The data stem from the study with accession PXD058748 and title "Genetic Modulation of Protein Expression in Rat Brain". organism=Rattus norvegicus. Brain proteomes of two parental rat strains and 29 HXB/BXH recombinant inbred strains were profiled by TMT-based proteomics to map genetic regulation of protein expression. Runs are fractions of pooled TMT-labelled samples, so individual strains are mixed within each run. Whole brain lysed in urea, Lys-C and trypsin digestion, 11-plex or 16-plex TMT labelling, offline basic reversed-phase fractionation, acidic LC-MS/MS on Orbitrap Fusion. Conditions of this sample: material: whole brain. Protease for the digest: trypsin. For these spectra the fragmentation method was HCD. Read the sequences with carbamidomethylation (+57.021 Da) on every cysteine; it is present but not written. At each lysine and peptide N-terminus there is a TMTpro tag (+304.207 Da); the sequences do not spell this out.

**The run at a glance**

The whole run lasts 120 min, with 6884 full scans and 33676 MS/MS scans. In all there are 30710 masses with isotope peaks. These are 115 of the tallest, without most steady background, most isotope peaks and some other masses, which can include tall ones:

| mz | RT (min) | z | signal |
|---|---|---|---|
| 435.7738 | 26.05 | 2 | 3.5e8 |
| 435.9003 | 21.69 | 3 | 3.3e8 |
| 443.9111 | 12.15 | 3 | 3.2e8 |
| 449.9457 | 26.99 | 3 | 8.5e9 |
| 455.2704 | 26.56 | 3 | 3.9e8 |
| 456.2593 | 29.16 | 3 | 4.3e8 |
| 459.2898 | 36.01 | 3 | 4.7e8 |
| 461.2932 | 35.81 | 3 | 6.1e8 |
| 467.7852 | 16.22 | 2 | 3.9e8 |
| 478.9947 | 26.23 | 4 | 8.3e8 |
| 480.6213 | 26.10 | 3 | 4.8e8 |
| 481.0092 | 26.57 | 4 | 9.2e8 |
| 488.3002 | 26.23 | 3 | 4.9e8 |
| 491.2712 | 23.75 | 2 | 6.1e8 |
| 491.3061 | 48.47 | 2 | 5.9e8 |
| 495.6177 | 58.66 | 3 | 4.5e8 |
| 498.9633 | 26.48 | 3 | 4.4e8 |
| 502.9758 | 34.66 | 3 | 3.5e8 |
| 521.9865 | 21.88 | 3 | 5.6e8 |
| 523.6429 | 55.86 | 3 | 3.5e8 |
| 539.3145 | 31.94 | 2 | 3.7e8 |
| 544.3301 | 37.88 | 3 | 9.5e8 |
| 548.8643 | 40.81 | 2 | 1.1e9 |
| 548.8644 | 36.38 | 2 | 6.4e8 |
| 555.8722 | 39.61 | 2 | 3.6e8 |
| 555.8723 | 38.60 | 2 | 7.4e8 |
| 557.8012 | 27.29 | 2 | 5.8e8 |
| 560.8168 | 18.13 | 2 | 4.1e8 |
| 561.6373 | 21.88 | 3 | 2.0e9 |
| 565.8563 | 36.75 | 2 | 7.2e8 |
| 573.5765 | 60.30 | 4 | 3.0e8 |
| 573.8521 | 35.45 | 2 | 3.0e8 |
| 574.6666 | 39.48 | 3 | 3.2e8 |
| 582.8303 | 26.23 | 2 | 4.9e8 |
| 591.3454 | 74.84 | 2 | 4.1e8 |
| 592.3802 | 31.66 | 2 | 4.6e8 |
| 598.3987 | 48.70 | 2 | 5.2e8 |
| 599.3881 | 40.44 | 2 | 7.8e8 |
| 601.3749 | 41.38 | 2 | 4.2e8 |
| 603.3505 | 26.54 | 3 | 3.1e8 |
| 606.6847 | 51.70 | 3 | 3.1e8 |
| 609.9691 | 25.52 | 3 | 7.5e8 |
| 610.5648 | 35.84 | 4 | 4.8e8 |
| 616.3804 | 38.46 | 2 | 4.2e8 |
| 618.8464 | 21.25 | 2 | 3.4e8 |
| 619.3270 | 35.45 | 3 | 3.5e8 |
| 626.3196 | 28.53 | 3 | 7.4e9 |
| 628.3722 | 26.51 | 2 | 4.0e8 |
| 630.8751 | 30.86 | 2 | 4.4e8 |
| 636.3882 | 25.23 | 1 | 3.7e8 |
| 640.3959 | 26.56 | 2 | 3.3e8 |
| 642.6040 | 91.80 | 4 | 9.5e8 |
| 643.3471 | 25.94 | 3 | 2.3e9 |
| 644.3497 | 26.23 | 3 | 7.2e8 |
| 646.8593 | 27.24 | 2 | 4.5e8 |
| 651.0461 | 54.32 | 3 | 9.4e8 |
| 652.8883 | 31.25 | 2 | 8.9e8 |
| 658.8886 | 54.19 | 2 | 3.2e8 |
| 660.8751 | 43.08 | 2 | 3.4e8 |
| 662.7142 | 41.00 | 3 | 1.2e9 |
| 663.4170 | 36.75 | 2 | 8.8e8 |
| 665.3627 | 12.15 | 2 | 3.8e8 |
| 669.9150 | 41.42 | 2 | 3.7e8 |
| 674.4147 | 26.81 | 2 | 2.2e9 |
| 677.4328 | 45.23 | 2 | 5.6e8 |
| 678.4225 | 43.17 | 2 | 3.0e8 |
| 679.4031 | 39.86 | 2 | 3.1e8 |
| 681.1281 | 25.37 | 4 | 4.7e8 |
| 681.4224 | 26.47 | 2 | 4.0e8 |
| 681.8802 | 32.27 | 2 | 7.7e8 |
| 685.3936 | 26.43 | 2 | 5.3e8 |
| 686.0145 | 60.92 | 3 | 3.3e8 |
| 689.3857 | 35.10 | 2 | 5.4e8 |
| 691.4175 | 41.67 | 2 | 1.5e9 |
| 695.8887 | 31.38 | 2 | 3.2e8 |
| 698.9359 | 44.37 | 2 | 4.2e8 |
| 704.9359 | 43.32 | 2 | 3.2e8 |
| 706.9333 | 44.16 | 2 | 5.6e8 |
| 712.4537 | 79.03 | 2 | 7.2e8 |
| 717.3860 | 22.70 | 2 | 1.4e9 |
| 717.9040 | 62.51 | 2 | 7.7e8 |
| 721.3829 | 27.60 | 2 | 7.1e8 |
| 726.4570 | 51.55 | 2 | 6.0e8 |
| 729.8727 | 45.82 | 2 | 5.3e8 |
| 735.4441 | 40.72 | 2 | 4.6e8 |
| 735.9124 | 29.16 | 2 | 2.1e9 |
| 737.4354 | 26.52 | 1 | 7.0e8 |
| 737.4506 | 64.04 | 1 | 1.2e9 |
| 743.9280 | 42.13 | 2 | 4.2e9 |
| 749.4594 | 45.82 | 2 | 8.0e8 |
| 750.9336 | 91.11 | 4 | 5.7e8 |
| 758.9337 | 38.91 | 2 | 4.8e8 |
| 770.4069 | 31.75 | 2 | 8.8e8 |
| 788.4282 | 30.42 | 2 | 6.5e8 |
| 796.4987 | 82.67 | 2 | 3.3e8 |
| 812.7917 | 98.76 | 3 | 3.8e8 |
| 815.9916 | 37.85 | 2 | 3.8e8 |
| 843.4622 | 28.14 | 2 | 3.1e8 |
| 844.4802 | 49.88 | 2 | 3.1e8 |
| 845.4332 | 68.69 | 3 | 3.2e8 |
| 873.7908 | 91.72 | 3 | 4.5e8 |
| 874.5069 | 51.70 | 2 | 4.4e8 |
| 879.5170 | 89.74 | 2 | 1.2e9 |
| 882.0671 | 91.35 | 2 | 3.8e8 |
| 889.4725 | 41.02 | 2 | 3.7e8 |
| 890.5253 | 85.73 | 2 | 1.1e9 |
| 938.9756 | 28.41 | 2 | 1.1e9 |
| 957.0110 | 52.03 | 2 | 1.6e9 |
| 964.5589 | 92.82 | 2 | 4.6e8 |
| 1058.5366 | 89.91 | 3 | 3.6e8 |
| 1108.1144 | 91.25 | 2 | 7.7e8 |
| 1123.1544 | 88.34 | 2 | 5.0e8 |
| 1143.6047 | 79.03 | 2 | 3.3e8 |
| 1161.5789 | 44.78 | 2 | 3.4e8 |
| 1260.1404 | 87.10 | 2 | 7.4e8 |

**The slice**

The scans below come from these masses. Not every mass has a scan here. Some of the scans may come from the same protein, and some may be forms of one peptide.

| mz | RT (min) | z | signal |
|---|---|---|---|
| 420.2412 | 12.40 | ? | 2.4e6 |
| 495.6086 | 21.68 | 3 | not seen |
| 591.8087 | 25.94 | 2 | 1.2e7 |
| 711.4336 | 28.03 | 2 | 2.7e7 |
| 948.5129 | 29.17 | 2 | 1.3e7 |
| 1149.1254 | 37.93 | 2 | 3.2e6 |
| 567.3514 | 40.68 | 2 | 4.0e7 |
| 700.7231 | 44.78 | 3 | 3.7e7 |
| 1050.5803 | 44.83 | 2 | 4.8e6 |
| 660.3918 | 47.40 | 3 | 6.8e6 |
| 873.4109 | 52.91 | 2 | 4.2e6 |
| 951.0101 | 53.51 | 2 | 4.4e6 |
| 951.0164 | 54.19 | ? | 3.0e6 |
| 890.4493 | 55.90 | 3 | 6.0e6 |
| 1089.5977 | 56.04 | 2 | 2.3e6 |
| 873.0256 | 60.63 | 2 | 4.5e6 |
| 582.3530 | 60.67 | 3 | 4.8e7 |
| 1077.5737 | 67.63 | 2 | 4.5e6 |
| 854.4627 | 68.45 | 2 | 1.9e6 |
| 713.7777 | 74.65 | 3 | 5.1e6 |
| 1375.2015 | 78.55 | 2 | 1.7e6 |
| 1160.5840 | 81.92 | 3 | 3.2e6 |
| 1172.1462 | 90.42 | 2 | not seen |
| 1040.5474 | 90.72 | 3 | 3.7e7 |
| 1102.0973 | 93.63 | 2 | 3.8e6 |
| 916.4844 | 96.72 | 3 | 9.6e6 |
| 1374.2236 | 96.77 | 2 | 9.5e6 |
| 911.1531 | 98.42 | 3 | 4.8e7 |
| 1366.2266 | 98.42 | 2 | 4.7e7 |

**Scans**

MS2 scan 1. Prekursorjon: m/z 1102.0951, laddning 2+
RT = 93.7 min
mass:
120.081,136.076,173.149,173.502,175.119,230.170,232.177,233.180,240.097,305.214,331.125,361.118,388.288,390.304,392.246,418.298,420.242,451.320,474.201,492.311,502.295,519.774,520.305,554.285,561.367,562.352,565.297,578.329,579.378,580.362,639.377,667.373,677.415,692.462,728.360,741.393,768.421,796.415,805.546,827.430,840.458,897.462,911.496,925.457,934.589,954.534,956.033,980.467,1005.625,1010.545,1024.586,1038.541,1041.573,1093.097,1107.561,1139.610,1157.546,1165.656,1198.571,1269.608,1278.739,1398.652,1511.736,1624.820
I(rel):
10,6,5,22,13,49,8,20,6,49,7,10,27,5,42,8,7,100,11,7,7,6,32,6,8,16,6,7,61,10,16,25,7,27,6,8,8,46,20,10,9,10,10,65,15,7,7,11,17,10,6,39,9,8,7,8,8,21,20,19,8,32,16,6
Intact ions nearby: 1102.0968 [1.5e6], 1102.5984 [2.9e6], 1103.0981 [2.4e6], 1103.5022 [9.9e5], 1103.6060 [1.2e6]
Top hit: SQFEELCAELLQK
Est. probability: 99%
Protein: Heat shock protein 105 kDa (Hsph1, Q66HA8)
Peak identities:
- 451.320: y1
- 579.378: y2
- 692.462: y3
- 805.546: y4
- 934.589: y5
- 1005.625: y6
- 1165.656: y7
- 1278.739: y8
- 392.246: b1
- 520.305: b2
- 667.373: b3
- 796.415: b4
- 925.457: b5
- 1038.541: b6
- 1198.571: b7
- 1269.608: b8
- 1398.652: b9
- 1511.736: b10
- 1624.820: b11
- 561.367: y2-H2O
- 562.352: y2-NH3
- 502.295: b2-H2O
- 492.311: a2
- 639.377: a3
- 768.421: a4
- 897.462: a5
- 1010.545: a6
- 1093.097: p-H2O²⁺
- 361.118: internal CAE
- 474.201: internal ELCA
- 120.081: immonium F
- 305.214: tag ion

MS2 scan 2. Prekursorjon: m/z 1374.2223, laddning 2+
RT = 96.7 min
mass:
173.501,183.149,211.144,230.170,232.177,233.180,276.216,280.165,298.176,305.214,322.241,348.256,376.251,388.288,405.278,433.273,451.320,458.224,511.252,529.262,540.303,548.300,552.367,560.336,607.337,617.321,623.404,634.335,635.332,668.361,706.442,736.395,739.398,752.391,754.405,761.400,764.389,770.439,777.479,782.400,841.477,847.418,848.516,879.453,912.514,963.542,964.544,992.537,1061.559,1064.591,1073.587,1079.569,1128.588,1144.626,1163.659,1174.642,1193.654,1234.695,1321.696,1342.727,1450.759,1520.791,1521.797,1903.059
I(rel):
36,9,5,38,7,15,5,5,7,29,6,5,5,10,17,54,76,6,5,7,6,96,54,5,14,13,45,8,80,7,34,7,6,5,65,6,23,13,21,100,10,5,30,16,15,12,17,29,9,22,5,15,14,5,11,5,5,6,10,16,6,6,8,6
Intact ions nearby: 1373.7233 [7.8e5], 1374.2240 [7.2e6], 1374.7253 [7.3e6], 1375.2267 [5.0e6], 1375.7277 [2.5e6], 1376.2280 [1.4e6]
Top hit: QDSFPISLEQAVTDAAM(ox)ATK
Est. probability: 99%
Protein: Microtubule-associated protein 2 (Map2, P15146)
Peak identities:
- 451.320: y1
- 552.367: y2
- 623.404: y3
- 770.439: y4
- 841.477: y5
- 912.514: y6
- 1128.588: y8
- 433.273: b1
- 548.300: b2
- 635.332: b3
- 782.400: b4
- 879.453: b5
- 992.537: b6
- 1079.569: b7
- 1321.696: b9
- 1520.791: b11
- 706.442: y4-CH4SO
- 777.479: y5-CH4SO
- 848.516: y6-CH4SO
- 963.542: y7-CH4SO
- 1064.591: y8-CH4SO
- 1163.659: y9-CH4SO
- 1234.695: y10-CH4SO
- 617.321: b3-H2O
- 764.389: b4-H2O
- 1061.559: b7-H2O
- 1174.642: b8-H2O
- 405.278: a1
- 607.337: a3
- 754.405: a4
- 964.544: a6
- 183.149: internal PI-CO
- 211.144: internal PI
- 280.165: internal PIS-H2O
- 298.176: internal PIS
- 458.224: internal SLEQ
- 540.303: internal PISLE
- 668.361: internal PISLEQ
- 305.214: tag ion
- 1521.797: b11+i

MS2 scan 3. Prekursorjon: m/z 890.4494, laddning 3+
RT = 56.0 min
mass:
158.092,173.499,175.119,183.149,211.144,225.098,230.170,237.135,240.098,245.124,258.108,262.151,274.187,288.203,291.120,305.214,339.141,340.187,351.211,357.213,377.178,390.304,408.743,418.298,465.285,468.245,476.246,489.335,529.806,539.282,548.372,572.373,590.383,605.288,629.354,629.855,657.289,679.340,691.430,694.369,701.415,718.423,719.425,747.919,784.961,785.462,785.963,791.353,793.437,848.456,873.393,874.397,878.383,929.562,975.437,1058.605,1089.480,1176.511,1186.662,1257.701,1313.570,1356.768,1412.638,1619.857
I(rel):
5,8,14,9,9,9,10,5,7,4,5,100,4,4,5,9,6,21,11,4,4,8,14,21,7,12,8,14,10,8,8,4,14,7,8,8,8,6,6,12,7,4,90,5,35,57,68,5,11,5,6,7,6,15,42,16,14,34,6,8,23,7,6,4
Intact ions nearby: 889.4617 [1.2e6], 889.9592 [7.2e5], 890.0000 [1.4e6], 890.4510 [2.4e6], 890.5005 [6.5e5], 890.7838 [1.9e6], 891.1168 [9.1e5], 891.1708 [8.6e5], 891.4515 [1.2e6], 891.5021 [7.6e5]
Top hit: LATEPLEQAVHSNPSGEEVDSR
Est. probability: 99%
Protein: Cysteine--tRNA ligase, cytoplasmic (Cars1, A6HYC6)
Peak identities:
- 175.119: y1
- 262.151: y2
- 377.178: y3
- 476.246: y4
- 605.288: y5
- 791.353: y7
- 878.383: y8
- 975.437: y9
- 1089.480: y10
- 1176.511: y11
- 1313.570: y12
- 657.289: y12²⁺
- 1412.638: y13
- 418.298: b1
- 489.335: b2
- 590.383: b3
- 719.425: b4
- 929.562: b6
- 1058.605: b7
- 1186.662: b8
- 1257.701: b9
- 1356.768: b10
- 158.092: y1-NH3
- 245.124: y2-NH3
- 572.373: b3-H2O
- 701.415: b4-H2O
- 390.304: a1
- 691.430: a4
- 183.149: internal PL-CO
- 211.144: internal PL
- 225.098: internal HS
- 237.135: internal VH
- 240.098: internal EQ-H2O
- 258.108: internal EQ
- 339.141: internal HSN
- 340.187: internal EPL
- 468.245: internal PLEQ
- 539.282: internal PLEQA
- 305.214: tag ion

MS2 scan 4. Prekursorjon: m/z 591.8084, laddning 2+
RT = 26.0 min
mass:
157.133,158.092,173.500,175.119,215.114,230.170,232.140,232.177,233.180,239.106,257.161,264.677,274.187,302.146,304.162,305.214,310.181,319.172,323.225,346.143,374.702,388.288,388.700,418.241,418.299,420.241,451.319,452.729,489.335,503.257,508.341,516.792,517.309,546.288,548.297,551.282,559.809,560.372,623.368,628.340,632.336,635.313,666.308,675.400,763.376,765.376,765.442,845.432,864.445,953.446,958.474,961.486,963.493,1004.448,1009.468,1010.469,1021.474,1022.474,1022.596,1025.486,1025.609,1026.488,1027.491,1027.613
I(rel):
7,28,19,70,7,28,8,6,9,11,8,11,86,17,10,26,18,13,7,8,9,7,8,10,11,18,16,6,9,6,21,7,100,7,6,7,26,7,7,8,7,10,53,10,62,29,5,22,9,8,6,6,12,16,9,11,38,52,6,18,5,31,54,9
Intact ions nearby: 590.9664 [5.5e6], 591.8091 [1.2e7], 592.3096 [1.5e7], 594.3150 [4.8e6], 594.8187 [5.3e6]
Top hit: DMDVVSGR
Est. probability: 99%
Protein: Fibulin-5 (Fbln5, Q9WVH8)
Peak identities:
- 175.119: y1
- 232.140: y2
- 319.172: y3
- 418.241: y4
- 517.309: y5
- 632.336: y6
- 763.376: y7
- 420.241: b1
- 551.282: b2
- 666.308: b3
- 765.376: b4
- 864.445: b5
- 158.092: y1-NH3
- 215.114: y2-NH3
- 302.146: y3-NH3
- 346.143: internal MDV
- 305.214: tag ion

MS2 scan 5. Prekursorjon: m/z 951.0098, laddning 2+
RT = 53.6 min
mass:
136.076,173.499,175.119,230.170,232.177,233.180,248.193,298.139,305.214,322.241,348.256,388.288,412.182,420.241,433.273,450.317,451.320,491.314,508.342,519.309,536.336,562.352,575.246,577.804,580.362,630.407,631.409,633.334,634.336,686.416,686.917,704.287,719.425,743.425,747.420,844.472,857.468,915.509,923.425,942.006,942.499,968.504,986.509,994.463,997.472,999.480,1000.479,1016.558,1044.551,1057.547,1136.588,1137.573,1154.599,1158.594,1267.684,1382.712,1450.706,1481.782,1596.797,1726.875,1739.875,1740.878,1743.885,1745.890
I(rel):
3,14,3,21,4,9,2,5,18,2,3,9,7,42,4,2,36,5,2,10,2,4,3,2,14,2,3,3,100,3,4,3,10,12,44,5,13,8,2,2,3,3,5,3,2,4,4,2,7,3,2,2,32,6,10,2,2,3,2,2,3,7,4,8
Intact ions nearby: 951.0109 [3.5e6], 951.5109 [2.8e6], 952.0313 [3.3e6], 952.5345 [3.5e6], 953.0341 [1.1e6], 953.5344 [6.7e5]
Top hit: DVDLPAENYEK
Est. probability: 99%
Protein: Multiple PDZ domain protein (Mpdz, O55164)
Peak identities:
- 451.320: y1
- 580.362: y2
- 743.425: y3
- 857.468: y4
- 986.509: y5
- 1057.547: y6
- 1154.599: y7
- 577.804: y7²⁺
- 1267.684: y8
- 1382.712: y9
- 1481.782: y10
- 420.241: b1
- 519.309: b2
- 634.336: b3
- 747.420: b4
- 844.472: b5
- 915.509: b6
- 1044.551: b7
- 1158.594: b8
- 1450.706: b10
- 562.352: y2-H2O
- 968.504: y5-H2O
- 1136.588: y7-H2O
- 1137.573: y7-NH3
- 491.314: a2
- 719.425: a4
- 1016.558: a7
- 942.006: p-H2O²⁺
- 942.499: p-NH3²⁺
- 298.139: internal PAE
- 412.182: internal PAEN
- 575.246: internal PAENY
- 704.287: internal PAENYE
- 136.076: immonium Y
- 305.214: tag ion

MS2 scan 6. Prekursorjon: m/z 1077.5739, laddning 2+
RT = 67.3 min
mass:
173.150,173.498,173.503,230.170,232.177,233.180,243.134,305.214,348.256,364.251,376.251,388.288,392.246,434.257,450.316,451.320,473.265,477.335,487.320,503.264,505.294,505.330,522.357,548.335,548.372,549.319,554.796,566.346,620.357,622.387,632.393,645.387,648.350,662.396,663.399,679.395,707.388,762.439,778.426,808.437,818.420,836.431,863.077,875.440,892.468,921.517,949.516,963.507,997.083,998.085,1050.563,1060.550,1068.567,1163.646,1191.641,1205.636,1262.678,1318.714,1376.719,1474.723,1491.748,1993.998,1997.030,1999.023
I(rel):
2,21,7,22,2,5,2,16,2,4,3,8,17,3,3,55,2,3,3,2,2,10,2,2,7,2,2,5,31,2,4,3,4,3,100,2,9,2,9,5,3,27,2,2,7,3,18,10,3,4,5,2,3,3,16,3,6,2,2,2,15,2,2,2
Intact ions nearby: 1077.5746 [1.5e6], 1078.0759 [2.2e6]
Top hit: SLDSELEIANDPDK
Est. probability: 99%
Protein: Dystonin (Dst, A0A8I5ZQD4)
Peak identities:
- 451.320: y1
- 566.346: y2
- 663.399: y3
- 778.426: y4
- 892.468: y5
- 963.507: y6
- 1205.636: y8
- 1318.714: y9
- 392.246: b1
- 505.330: b2
- 620.357: b3
- 707.388: b4
- 836.431: b5
- 949.516: b6
- 1191.641: b8
- 1262.678: b9
- 1376.719: b10
- 1491.748: b11
- 548.335: y2-H2O
- 549.319: y2-NH3
- 645.387: y3-H2O
- 875.440: y5-NH3
- 487.320: b2-H2O
- 818.420: b5-H2O
- 1060.550: b7-H2O
- 1474.723: b11-NH3
- 364.251: a1
- 477.335: a2
- 679.395: a4
- 808.437: a5
- 921.517: a6
- 1163.646: a8
- 1068.567: p-H2O²⁺
- 243.134: internal EL
- 305.214: tag ion

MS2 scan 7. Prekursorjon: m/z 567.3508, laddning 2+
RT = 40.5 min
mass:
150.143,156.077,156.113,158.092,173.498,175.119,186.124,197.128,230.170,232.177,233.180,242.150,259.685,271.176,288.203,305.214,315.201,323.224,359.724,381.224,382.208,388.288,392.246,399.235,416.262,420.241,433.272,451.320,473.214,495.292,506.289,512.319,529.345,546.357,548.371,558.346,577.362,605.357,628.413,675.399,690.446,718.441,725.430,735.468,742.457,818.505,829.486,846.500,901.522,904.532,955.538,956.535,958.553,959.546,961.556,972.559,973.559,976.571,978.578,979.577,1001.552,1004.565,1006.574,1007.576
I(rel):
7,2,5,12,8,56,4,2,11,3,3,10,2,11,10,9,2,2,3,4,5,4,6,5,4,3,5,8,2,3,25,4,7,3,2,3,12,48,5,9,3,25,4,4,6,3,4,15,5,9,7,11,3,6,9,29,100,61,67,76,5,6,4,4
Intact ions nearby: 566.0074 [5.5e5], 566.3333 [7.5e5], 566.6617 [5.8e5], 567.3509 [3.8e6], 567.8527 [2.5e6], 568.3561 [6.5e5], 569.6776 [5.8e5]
Top hit: SNVLQLR
Est. probability: 99%
Protein: Neuronal pentraxin-1 (Nptx1, P47971)
Peak identities:
- 175.119: y1
- 288.203: y2
- 416.262: y3
- 529.345: y4
- 628.413: y5
- 742.457: y6
- 392.246: b1
- 506.289: b2
- 605.357: b3
- 718.441: b4
- 846.500: b5
- 158.092: y1-NH3
- 271.176: y2-NH3
- 399.235: y3-NH3
- 512.319: y4-NH3
- 725.430: y6-NH3
- 577.362: a3
- 690.446: a4
- 818.505: a5
- 558.346: p-H2O²⁺
- 305.214: tag ion

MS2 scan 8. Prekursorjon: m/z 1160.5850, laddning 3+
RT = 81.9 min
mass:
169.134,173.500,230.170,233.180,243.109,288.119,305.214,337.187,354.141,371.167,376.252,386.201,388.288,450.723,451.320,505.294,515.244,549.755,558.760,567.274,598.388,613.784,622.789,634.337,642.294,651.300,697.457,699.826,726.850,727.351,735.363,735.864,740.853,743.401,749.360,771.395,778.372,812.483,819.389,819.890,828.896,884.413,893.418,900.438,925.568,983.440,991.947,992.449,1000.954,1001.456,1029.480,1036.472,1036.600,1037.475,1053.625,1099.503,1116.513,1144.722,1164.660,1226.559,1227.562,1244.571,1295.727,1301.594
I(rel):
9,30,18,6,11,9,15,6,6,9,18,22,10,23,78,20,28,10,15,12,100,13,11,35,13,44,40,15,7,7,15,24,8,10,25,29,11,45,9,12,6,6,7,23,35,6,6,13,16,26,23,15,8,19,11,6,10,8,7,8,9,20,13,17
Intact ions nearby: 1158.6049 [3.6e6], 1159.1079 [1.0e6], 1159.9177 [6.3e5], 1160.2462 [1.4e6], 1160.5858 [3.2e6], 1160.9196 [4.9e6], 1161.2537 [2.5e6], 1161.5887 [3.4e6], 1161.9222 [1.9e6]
Top hit: AEEHEESQGPVGTETDAINQQLDVFK
Est. probability: 99%
Protein: Dystonin (Dst, A0A8I5ZQD4)
Peak identities:
- 451.320: y1
- 598.388: y2
- 697.457: y3
- 812.483: y4
- 925.568: y5
- 1053.625: y6
- 1295.727: y8
- 376.252: b1
- 505.294: b2
- 634.337: b3
- 771.395: b4
- 386.201: b4²⁺
- 900.438: b5
- 450.723: b5²⁺
- 1029.480: b6
- 515.244: b6²⁺
- 1116.513: b7
- 558.760: b7²⁺
- 1244.571: b8
- 622.789: b8²⁺
- 1301.594: b9
- 651.300: b9²⁺
- 699.826: b10²⁺
- 749.360: b11²⁺
- 1000.954: b16²⁺
- 1036.472: b17²⁺
- 1036.600: y6-NH3
- 1164.660: y7-NH3
- 549.755: b7-H2O²⁺
- 1226.559: b8-H2O
- 613.784: b8-H2O²⁺
- 642.294: b9-H2O²⁺
- 740.853: b11-NH3²⁺
- 819.389: b13-H2O²⁺
- 991.947: b16-H2O²⁺
- 992.449: b16-NH3²⁺
- 743.401: a4
- 243.109: internal NQ
- 288.119: internal GTE
- 371.167: internal NQQ
- 305.214: tag ion
- 819.890: b13-H2O²⁺+i
- 1001.456: b16²⁺+i
- 1227.562: b8-H2O+i

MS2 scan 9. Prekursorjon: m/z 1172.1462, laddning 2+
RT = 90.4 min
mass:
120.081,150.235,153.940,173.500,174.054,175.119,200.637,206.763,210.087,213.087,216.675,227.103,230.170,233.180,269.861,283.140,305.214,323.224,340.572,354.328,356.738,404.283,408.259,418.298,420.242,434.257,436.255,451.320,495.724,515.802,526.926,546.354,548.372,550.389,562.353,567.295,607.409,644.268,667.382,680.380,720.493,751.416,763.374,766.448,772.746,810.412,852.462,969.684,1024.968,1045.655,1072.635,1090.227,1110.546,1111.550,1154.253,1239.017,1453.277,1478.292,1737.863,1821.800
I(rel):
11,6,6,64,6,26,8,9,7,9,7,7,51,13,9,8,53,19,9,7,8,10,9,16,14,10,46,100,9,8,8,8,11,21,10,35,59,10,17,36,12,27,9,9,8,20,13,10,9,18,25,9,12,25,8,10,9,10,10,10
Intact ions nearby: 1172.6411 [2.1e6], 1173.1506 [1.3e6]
Top hit: MMLATEETSPDLIGVK
Est. probability: 99%
Protein: Dystonin (Dst, A0A8I5ZQD4)
Peak identities:
- 451.320: y1
- 550.389: y2
- 607.409: y3
- 720.493: y4
- 1045.655: y7
- 436.255: b1
- 567.295: b2
- 680.380: b3
- 751.416: b4
- 852.462: b5
- 1110.546: b7
- 408.259: a1
- 305.214: tag ion

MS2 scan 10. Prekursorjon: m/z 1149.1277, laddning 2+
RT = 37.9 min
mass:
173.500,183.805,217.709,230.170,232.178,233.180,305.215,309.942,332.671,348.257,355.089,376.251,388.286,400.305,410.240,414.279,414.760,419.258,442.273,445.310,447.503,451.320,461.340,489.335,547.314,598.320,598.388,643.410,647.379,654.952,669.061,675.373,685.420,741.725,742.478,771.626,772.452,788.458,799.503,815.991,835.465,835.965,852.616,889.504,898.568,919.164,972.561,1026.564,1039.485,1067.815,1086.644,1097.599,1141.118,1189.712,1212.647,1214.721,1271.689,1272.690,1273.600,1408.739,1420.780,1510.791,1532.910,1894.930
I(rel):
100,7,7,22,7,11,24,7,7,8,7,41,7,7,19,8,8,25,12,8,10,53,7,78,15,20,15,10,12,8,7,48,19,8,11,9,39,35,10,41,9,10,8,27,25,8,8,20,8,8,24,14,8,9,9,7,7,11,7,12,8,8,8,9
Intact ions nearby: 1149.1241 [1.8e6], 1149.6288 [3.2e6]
Top hit: NQQITHANNTVSSFK
Est. probability: 99%
Protein: Heat shock protein 105 kDa (Hsph1, Q66HA8)
Peak identities:
- 451.320: y1
- 598.388: y2
- 685.420: y3
- 772.452: y4
- 972.561: y6
- 1271.689: y9
- 1408.739: y10
- 419.258: b1
- 547.314: b2
- 675.373: b3
- 788.458: b4
- 889.504: b5
- 1026.564: b6
- 1097.599: b7
- 647.379: a3
- 305.215: tag ion
- 1272.690: y9+i

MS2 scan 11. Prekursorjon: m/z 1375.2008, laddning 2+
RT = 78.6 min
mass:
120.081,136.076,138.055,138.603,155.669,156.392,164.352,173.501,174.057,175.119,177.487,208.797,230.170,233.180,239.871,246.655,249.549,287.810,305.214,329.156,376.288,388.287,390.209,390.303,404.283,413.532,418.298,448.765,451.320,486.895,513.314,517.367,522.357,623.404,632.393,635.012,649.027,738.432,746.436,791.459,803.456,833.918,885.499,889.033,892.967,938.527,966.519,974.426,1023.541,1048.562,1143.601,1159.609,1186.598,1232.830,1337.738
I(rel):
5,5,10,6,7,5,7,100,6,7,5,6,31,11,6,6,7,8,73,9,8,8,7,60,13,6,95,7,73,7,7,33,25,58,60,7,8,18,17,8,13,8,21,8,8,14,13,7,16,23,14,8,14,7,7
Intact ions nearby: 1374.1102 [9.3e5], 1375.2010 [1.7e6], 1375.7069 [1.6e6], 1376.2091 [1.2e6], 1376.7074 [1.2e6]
Top hit: IVDNGYGYASNGSVYFDTAK
Est. probability: 99%
Protein: Cysteine--tRNA ligase, cytoplasmic (Cars1, A6HYC6)
Peak identities:
- 451.320: y1
- 522.357: y2
- 623.404: y3
- 738.432: y4
- 885.499: y5
- 1048.562: y6
- 418.298: b1
- 517.367: b2
- 632.393: b3
- 746.436: b4
- 803.456: b5
- 966.519: b6
- 1023.541: b7
- 1186.598: b8
- 390.303: a1
- 938.527: a6
- 120.081: immonium F
- 136.076: immonium Y
- 305.214: tag ion

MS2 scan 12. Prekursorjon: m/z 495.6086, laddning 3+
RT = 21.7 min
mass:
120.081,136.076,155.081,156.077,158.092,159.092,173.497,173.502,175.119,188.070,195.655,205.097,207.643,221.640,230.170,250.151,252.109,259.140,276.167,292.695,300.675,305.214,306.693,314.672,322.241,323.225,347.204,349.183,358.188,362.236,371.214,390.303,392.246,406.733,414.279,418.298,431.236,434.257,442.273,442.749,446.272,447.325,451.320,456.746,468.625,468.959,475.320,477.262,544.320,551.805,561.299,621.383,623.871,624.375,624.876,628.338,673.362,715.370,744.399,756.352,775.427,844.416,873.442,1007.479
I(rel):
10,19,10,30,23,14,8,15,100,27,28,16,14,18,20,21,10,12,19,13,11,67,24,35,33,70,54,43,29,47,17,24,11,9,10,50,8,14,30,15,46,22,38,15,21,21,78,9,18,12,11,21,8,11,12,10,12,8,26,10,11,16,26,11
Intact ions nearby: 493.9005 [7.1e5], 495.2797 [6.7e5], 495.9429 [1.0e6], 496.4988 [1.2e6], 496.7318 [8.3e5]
Top hit: GLHEAELQQR
Est. probability: 99%
Protein: 5-azacytidine induced gene 1 (Predicted), isoform CRA_a (Cep131, A6HLA8)
Peak identities:
- 175.119: y1
- 431.236: y3
- 544.320: y4
- 673.362: y5
- 744.399: y6
- 873.442: y7
- 362.236: b1
- 475.320: b2
- 306.693: b3²⁺
- 371.214: b4²⁺
- 406.733: b5²⁺
- 158.092: y1-NH3
- 447.325: a2
- 305.214: tag ion

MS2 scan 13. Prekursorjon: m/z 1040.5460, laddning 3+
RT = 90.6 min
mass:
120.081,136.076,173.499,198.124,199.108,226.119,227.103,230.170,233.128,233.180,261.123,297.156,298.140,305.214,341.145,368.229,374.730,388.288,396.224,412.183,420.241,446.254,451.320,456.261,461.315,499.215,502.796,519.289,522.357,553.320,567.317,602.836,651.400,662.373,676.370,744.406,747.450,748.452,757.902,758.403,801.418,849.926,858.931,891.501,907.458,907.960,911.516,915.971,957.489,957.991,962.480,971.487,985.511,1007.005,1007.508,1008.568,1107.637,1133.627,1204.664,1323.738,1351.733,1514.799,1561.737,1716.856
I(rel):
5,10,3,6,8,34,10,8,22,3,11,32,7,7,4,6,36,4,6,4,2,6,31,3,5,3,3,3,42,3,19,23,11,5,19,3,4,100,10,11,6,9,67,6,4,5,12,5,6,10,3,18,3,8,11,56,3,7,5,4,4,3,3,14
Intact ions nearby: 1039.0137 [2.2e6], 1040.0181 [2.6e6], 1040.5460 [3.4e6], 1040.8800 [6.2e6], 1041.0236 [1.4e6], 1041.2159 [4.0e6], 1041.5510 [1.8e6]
Top hit: RGPFELEAFYSDPQAVPYPEAK
Est. probability: 99%
Protein: Heat shock protein 105 kDa (Hsph1, Q66HA8)
Peak identities:
- 451.320: y1
- 522.357: y2
- 651.400: y3
- 748.452: y4
- 374.730: y4²⁺
- 911.516: y5
- 456.261: y5²⁺
- 1008.568: y6
- 1107.637: y7
- 461.315: b1
- 891.501: b5
- 446.254: b5²⁺
- 502.796: b6²⁺
- 1133.627: b7
- 567.317: b7²⁺
- 1204.664: b8
- 602.836: b8²⁺
- 1351.733: b9
- 676.370: b9²⁺
- 1514.799: b10
- 757.902: b10²⁺
- 801.418: b11²⁺
- 1716.856: b12
- 858.931: b12²⁺
- 907.458: b13²⁺
- 971.487: b14²⁺
- 1007.005: b15²⁺
- 849.926: b12-H2O²⁺
- 962.480: b14-H2O²⁺
- 1323.738: a9
- 198.124: internal PQ-CO
- 199.108: internal PE-CO
- 226.119: internal PQ
- 227.103: internal PE
- 233.128: internal PY-CO
- 261.123: internal PY
- 297.156: internal PQA
- 298.140: internal PEA
- 341.145: internal DPQ
- 396.224: internal PQAV
- 412.183: internal DPQA
- 120.081: immonium F
- 136.076: immonium Y
- 305.214: tag ion
- 758.403: b10²⁺+i
- 907.960: b13²⁺+i
- 1007.508: b15²⁺+i

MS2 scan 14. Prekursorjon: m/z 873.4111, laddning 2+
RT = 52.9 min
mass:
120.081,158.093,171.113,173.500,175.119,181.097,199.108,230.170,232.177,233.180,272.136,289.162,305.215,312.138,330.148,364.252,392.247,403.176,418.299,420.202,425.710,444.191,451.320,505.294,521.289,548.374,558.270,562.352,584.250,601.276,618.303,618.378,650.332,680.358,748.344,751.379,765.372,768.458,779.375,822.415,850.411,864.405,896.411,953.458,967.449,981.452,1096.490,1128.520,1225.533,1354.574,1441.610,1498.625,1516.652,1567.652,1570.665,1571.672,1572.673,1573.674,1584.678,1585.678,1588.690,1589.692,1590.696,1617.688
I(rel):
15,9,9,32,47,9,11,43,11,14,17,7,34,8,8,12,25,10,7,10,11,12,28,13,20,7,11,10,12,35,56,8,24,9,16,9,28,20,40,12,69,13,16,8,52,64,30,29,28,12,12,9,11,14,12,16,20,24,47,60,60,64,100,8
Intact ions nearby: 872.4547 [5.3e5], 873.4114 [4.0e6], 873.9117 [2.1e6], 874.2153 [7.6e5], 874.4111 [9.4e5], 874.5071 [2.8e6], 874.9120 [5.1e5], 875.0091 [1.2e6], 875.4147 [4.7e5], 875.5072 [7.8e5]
Top hit: SEEEAMFPTMNR
Est. probability: 99%
Protein: Protein kinase C delta type (Prkcd, P09215)
Peak identities:
- 175.119: y1
- 289.162: y2
- 420.202: y3
- 618.303: y5
- 765.372: y6
- 896.411: y7
- 967.449: y8
- 1096.490: y9
- 1225.533: y10
- 1354.574: y11
- 392.247: b1
- 521.289: b2
- 650.332: b3
- 779.375: b4
- 850.411: b5
- 981.452: b6
- 1128.520: b7
- 158.093: y1-NH3
- 272.136: y2-NH3
- 403.176: y3-NH3
- 601.276: y5-NH3
- 748.344: y6-NH3
- 364.252: a1
- 751.379: a4
- 822.415: a5
- 953.458: a6
- 864.405: p-H2O²⁺
- 171.113: internal PT-CO
- 181.097: internal PT-H2O
- 199.108: internal PT
- 312.138: internal PTM-H2O
- 330.148: internal PTM
- 444.191: internal PTMN
- 120.081: immonium F
- 305.215: tag ion

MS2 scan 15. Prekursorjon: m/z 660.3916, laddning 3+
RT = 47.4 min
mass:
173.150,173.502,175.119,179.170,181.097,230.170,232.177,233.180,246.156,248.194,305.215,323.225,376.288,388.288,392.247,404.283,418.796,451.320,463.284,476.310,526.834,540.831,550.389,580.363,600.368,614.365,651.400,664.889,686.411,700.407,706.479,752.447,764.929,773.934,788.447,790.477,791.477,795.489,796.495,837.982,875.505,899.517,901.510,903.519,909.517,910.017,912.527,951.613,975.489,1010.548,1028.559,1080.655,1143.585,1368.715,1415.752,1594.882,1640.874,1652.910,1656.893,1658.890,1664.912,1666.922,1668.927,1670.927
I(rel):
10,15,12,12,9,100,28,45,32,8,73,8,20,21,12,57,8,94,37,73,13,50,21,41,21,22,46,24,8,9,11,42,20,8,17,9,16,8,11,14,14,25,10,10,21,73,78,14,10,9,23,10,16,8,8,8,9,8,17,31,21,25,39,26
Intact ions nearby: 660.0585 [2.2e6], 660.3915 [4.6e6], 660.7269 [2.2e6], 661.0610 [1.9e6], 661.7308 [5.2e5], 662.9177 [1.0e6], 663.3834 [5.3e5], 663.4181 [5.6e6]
Top hit: VKDEFTAEK
Est. probability: 99%
Protein: Microtubule-associated protein 2 (Map2, P15146)
Peak identities:
- 451.320: y1
- 580.363: y2
- 651.400: y3
- 752.447: y4
- 899.517: y5
- 1028.559: y6
- 1143.585: y7
- 788.447: y8²⁺
- 404.283: b1
- 418.796: b2²⁺
- 951.613: b3
- 476.310: b3²⁺
- 1080.655: b4
- 540.831: b4²⁺
- 614.365: b5²⁺
- 664.889: b6²⁺
- 700.407: b7²⁺
- 764.929: b8²⁺
- 1010.548: y6-H2O
- 376.288: a1
- 305.215: tag ion

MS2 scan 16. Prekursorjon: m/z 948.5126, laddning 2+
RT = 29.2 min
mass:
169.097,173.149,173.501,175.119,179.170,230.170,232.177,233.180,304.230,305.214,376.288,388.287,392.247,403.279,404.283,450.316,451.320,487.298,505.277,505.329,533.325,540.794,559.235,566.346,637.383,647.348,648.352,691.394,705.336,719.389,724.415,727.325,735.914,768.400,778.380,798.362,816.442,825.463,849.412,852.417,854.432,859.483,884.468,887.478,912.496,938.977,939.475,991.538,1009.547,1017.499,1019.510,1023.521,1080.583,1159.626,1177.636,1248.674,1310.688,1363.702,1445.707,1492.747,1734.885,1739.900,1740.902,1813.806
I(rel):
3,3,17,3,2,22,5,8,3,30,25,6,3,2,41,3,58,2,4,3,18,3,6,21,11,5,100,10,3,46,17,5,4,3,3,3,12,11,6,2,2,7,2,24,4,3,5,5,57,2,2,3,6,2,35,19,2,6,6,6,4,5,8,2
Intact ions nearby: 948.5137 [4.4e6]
Top hit: VEDAPAPSTSADK
Est. probability: 99%
Protein: Nuclear autoantigenic sperm protein (Nasp, Q66HD3)
Peak identities:
- 451.320: y1
- 566.346: y2
- 637.383: y3
- 724.415: y4
- 825.463: y5
- 912.496: y6
- 1009.547: y7
- 505.277: y7²⁺
- 1080.583: y8
- 540.794: y8²⁺
- 1177.636: y9
- 1248.674: y10
- 1363.702: y11
- 1492.747: y12
- 404.283: b1
- 533.325: b2
- 648.352: b3
- 719.389: b4
- 816.442: b5
- 887.478: b6
- 1445.707: b12
- 991.538: y7-H2O
- 1159.626: y9-H2O
- 376.288: a1
- 505.329: a2
- 691.394: a4
- 859.483: a6
- 169.097: internal AP
- 559.235: internal PSTSAD
- 305.214: tag ion

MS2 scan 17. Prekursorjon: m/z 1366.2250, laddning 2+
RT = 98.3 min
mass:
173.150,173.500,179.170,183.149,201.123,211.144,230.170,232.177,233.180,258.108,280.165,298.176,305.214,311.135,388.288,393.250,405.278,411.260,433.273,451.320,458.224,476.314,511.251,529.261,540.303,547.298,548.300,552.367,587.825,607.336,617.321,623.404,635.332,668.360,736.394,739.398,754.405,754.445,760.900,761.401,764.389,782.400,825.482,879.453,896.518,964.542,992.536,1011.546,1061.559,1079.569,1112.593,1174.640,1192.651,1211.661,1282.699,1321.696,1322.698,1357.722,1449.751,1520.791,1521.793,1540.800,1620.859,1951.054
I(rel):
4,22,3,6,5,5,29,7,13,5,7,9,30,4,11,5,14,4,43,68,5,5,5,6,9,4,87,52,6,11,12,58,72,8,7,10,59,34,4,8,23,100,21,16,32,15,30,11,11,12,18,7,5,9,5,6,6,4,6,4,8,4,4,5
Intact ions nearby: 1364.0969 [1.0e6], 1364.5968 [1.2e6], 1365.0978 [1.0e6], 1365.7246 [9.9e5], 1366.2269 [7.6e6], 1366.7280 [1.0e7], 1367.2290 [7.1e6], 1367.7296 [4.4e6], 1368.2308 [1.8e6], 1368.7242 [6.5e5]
Against scan 2, the neutral mass is about 15.99 Da lighter. Recurring here: scan 2's b5, b6, b7, b9, b11, y1, y2 and y3. Moved by the same mass: that scan's y4 to 754.445, y5 to 825.482, y6 to 896.518, y8 to 1112.593.
Top hit: QDSFPISLEQAVTDAAMATK
Est. probability: 99%
Protein: Microtubule-associated protein 2 (Map2, P15146)
Peak identities:
- 451.320: y1
- 552.367: y2
- 623.404: y3
- 754.445: y4
- 825.482: y5
- 896.518: y6
- 1011.546: y7
- 1112.593: y8
- 1211.661: y9
- 1282.699: y10
- 433.273: b1
- 548.300: b2
- 635.332: b3
- 782.400: b4
- 879.453: b5
- 992.536: b6
- 1079.569: b7
- 1192.651: b8
- 1321.696: b9
- 1449.751: b10
- 1520.791: b11
- 1521.793: y12-H2O
- 761.401: y12-H2O²⁺
- 617.321: b3-H2O
- 764.389: b4-H2O
- 1061.559: b7-H2O
- 1174.640: b8-H2O
- 405.278: a1
- 607.336: a3
- 754.405: a4
- 964.542: a6
- 1357.722: p-NH3²⁺
- 183.149: internal PI-CO
- 201.123: internal IS
- 211.144: internal PI
- 258.108: internal EQ
- 280.165: internal PIS-H2O
- 298.176: internal PIS
- 411.260: internal PISL
- 458.224: internal SLEQ
- 540.303: internal PISLE
- 668.360: internal PISLEQ
- 305.214: tag ion
- 1322.698: b9+i

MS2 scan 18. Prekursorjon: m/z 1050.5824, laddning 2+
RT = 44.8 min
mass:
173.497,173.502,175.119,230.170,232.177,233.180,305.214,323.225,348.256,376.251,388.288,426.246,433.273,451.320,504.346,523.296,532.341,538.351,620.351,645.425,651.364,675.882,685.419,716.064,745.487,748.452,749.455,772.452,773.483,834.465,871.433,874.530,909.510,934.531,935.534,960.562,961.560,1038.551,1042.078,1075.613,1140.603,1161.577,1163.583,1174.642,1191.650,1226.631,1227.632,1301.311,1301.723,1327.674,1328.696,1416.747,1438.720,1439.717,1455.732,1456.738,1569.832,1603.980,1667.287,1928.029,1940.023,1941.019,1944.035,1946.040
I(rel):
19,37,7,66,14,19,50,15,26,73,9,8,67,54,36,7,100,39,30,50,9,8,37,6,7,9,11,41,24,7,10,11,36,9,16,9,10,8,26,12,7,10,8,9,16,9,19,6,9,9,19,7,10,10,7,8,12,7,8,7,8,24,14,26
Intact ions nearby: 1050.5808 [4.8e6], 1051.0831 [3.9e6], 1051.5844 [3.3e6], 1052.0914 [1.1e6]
Top hit: AGVIQTSTEHSFSK
Est. probability: 99%
Protein: a variant or close relative of Microtubule-associated protein 2 (Map2, P15146)
Peak identities:
- 451.320: y1
- 538.351: y2
- 685.419: y3
- 772.452: y4
- 909.510: y5
- 1038.551: y6
- 1226.631: y8
- 1327.674: y9
- 1455.732: y10
- 376.251: b1
- 433.273: b2
- 532.341: b3
- 645.425: b4
- 773.483: b5
- 874.530: b6
- 961.560: b7
- 1191.650: b9
- 1438.720: y10-NH3
- 348.256: a1
- 504.346: a3
- 745.487: a5
- 1042.078: p-NH3²⁺
- 305.214: tag ion
- 1439.717: y10-NH3+i
- 1456.738: y10+i

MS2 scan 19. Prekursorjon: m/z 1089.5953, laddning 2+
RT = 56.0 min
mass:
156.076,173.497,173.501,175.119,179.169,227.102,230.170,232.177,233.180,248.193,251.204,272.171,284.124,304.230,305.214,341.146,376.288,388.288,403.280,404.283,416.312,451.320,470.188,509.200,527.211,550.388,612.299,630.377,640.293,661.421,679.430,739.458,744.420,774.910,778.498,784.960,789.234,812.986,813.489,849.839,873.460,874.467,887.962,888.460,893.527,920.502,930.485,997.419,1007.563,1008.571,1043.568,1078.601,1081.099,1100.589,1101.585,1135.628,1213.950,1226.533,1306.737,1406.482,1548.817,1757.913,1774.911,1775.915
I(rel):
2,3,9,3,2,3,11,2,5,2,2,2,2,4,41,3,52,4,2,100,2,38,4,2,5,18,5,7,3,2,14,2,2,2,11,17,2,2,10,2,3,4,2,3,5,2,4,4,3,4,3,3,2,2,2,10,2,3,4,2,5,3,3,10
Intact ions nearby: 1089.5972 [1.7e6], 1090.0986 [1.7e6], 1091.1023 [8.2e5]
Top hit: VPEGGEGIGANDVEVK
Est. probability: 99%
Protein: Dystonin (Dst, A0A8I5ZQD4)
Peak identities:
- 451.320: y1
- 550.388: y2
- 679.430: y3
- 778.498: y4
- 893.527: y5
- 1007.563: y6
- 1078.601: y7
- 1135.628: y8
- 1548.817: y13
- 774.910: y13²⁺
- 1774.911: y15
- 887.962: y15²⁺
- 404.283: b1
- 630.377: b3
- 744.420: b5
- 873.460: b6
- 930.485: b7
- 1043.568: b8
- 1100.589: b9
- 661.421: y3-H2O
- 376.288: a1
- 227.102: internal PE
- 284.124: internal PEG
- 341.146: internal PEGG
- 470.188: internal PEGGE
- 527.211: internal PEGGEG
- 305.214: tag ion
- 888.460: y15²⁺+i
- 1101.585: b9+i

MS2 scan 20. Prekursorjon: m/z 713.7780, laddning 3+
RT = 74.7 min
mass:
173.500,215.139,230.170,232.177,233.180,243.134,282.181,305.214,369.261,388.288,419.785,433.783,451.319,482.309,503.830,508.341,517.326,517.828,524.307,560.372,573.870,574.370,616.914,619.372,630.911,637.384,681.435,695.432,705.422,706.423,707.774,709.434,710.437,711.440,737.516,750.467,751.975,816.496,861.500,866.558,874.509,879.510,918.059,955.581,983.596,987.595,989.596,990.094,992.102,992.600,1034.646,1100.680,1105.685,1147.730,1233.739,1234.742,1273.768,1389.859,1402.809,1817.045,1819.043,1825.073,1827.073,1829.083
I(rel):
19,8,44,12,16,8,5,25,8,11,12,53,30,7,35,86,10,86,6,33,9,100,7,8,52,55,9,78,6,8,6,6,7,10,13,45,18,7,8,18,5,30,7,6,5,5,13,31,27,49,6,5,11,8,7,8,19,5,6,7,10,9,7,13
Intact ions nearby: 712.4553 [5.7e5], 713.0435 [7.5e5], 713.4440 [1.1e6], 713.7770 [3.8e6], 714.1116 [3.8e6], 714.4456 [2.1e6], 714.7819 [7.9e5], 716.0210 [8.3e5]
Top hit: KEPALLELEGK
Est. probability: 99%
Protein: Adenylyl cyclase-associated protein 1 (Cap1, Q08163)
Peak identities:
- 451.319: y1
- 508.341: y2
- 637.384: y3
- 750.467: y4
- 879.510: y5
- 992.600: y6
- 1105.685: y7
- 1273.768: y9
- 1402.809: y10
- 737.516: b1
- 369.261: b1²⁺
- 866.558: b2
- 433.783: b2²⁺
- 482.309: b3²⁺
- 1034.646: b4
- 517.828: b4²⁺
- 1147.730: b5
- 574.370: b5²⁺
- 630.911: b6²⁺
- 1389.859: b7
- 695.432: b7²⁺
- 751.975: b8²⁺
- 816.496: b9²⁺
- 619.372: y3-H2O
- 861.500: y5-H2O
- 707.774: p-H2O³⁺
- 215.139: internal LE-CO
- 243.134: internal LE
- 282.181: internal PAL
- 524.307: internal PALLE
- 305.214: tag ion

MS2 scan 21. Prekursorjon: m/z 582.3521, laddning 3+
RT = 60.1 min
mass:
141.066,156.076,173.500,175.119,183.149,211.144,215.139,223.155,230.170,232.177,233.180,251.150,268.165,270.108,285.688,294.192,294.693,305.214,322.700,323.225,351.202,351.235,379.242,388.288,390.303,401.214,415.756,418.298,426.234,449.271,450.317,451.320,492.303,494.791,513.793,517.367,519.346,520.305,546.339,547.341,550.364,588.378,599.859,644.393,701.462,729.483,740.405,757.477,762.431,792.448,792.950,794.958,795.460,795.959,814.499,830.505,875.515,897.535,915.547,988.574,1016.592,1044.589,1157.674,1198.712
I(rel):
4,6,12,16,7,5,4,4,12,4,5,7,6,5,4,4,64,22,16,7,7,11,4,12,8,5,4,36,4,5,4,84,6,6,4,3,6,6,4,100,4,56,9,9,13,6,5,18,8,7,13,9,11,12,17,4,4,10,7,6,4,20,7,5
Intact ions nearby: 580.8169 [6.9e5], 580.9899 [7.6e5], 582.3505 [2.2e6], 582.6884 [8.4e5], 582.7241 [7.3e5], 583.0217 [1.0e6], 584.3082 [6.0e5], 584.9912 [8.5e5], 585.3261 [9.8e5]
Top hit: LEPLGTELHK
Est. probability: 99%
Protein: Apolipoprotein A-I (Apoa1, P04639)
Peak identities:
- 451.320: y1
- 588.378: y2
- 294.693: y2²⁺
- 701.462: y3
- 351.235: y3²⁺
- 830.505: y4
- 415.756: y4²⁺
- 988.574: y6
- 494.791: y6²⁺
- 1198.712: y8
- 599.859: y8²⁺
- 418.298: b1
- 547.341: b2
- 644.393: b3
- 757.477: b4
- 814.499: b5
- 915.547: b6
- 1044.589: b7
- 1157.674: b8
- 897.535: b6-H2O
- 390.303: a1
- 519.346: a2
- 729.483: a4
- 1016.592: a7
- 183.149: internal PL-CO
- 211.144: internal PL
- 223.155: internal LH-CO
- 251.150: internal LH
- 268.165: internal PLG
- 305.214: tag ion

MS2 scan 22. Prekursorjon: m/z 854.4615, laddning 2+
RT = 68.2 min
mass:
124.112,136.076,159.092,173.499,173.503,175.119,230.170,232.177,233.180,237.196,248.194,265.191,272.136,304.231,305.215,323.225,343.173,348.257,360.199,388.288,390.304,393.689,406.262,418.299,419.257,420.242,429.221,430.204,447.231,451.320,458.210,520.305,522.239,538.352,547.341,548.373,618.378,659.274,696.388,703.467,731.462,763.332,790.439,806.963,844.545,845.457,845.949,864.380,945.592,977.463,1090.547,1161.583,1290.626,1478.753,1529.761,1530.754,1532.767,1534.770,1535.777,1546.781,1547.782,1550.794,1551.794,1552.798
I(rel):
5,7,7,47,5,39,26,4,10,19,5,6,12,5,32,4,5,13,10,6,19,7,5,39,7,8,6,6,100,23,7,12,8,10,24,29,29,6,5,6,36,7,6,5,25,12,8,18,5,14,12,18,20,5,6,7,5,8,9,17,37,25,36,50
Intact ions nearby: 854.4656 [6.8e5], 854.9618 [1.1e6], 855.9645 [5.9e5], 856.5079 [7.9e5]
Top hit: LEALITSNDSANR
Est. probability: 99%
Protein: Dystonin (Dst, A0A8I5ZQD4)
Peak identities:
- 175.119: y1
- 360.199: y3
- 447.231: y4
- 763.332: y7
- 864.380: y8
- 977.463: y9
- 1090.547: y10
- 1161.583: y11
- 1290.626: y12
- 418.299: b1
- 547.341: b2
- 618.378: b3
- 731.462: b4
- 844.545: b5
- 945.592: b6
- 272.136: y2-NH3
- 343.173: y3-NH3
- 429.221: y4-H2O
- 430.204: y4-NH3
- 659.274: y6-NH3
- 390.304: a1
- 703.467: a4
- 845.457: p-H2O²⁺
- 845.949: p-NH3²⁺
- 305.215: tag ion

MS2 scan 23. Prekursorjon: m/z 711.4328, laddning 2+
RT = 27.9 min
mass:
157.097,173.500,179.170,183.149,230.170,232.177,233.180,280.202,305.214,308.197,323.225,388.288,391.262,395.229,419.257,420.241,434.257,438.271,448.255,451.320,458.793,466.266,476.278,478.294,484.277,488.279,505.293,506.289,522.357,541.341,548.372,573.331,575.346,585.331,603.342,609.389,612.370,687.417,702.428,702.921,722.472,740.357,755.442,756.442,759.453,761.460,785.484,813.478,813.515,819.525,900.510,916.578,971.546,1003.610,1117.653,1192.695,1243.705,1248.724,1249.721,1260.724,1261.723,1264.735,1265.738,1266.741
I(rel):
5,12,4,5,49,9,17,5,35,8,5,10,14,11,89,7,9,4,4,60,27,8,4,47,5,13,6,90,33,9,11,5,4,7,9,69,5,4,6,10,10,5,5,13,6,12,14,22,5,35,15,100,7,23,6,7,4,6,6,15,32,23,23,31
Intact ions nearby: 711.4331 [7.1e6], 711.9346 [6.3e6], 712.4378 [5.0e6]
Top hit: NSPPISAK
Est. probability: 99%
Protein: Dystonin (Dst, A0A8I5ZQD4)
Peak identities:
- 451.320: y1
- 522.357: y2
- 609.389: y3
- 722.472: y4
- 819.525: y5
- 916.578: y6
- 458.793: y6²⁺
- 1003.610: y7
- 419.257: b1
- 506.289: b2
- 603.342: b3
- 813.478: b5
- 900.510: b6
- 971.546: b7
- 488.279: b2-H2O
- 585.331: b3-H2O
- 391.262: a1
- 478.294: a2
- 575.346: a3
- 785.484: a5
- 702.428: p-H2O²⁺
- 702.921: p-NH3²⁺
- 308.197: internal PPI
- 395.229: internal SPPI
- 466.266: internal PPISA
- 305.214: tag ion

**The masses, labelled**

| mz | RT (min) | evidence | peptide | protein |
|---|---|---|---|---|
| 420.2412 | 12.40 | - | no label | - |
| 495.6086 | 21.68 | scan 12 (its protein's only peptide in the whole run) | GLHEAELQQR | Cep131 (rests on one peptide) |
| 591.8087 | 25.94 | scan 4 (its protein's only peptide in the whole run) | DMDVVSGR | Fbln5 (rests on one peptide) |
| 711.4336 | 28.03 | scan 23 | NSPPISAK | Dst |
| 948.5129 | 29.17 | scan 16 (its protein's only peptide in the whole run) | VEDAPAPSTSADK | Nasp (rests on one peptide) |
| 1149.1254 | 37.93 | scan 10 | NQQITHANNTVSSFK | Hsph1 |
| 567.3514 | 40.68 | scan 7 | SNVLQLR | Nptx1 |
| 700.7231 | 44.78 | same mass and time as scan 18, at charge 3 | AGVIQTSTEHSFSK | a variant or close relative of Map2 |
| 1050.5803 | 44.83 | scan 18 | AGVIQTSTEHSFSK | a variant or close relative of Map2 |
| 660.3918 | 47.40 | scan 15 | VKDEFTAEK | Map2 |
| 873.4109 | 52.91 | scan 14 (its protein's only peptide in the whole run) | SEEEAMFPTMNR | Prkcd (rests on one peptide) |
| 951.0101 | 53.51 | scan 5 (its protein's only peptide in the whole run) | DVDLPAENYEK | Mpdz (rests on one peptide) |
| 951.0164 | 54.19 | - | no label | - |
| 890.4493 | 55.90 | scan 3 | LATEPLEQAVHSNPSGEEVDSR | Cars1 |
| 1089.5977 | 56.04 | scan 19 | VPEGGEGIGANDVEVK | Dst |
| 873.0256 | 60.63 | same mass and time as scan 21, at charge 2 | LEPLGTELHK | Apoa1 |
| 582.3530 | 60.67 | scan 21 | LEPLGTELHK | Apoa1 |
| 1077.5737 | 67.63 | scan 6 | SLDSELEIANDPDK | Dst |
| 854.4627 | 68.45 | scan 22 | LEALITSNDSANR | Dst |
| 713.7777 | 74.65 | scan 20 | KEPALLELEGK | Cap1 |
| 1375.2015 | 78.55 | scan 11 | IVDNGYGYASNGSVYFDTAK | Cars1 |
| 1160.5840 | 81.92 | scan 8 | AEEHEESQGPVGTETDAINQQLDVFK | Dst |
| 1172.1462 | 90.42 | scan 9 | MMLATEETSPDLIGVK | Dst |
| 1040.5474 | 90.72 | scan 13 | RGPFELEAFYSDPQAVPYPEAK | Hsph1 |
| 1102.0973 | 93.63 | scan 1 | SQFEELCAELLQK | Hsph1 |
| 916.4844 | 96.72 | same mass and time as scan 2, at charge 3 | QDSFPISLEQAVTDAAM(ox)ATK | Map2 |
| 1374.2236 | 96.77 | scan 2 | QDSFPISLEQAVTDAAM(ox)ATK | Map2 |
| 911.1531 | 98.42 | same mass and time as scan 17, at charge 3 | QDSFPISLEQAVTDAAMATK | Map2 |
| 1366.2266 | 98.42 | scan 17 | QDSFPISLEQAVTDAAMATK | Map2 |

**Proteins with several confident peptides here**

- Scans 1, 10 and 13: 3 peptides of Heat shock protein 105 kDa (Hsph1, Q66HA8). These scans cover residues 54-68, 304-316 and 437-458 of its 858 residues.
- Scans 2, 15, 17 and 18: 3 peptides of Microtubule-associated protein 2 (Map2, P15146) or of its close relatives.
- Scans 3 and 11: 2 peptides of Cysteine--tRNA ligase, cytoplasmic (Cars1, A6HYC6). These scans cover residues 244-265 and 338-357 of its 831 residues.
- Scans 6, 8, 9, 19, 22 and 23: 6 peptides of Dystonin (Dst, A0A8I5ZQD4). These scans cover residues 435-450, 4964-4971, 5314-5326, 5330-5345, 5393-5418 and 6819-6832 of its 7701 residues.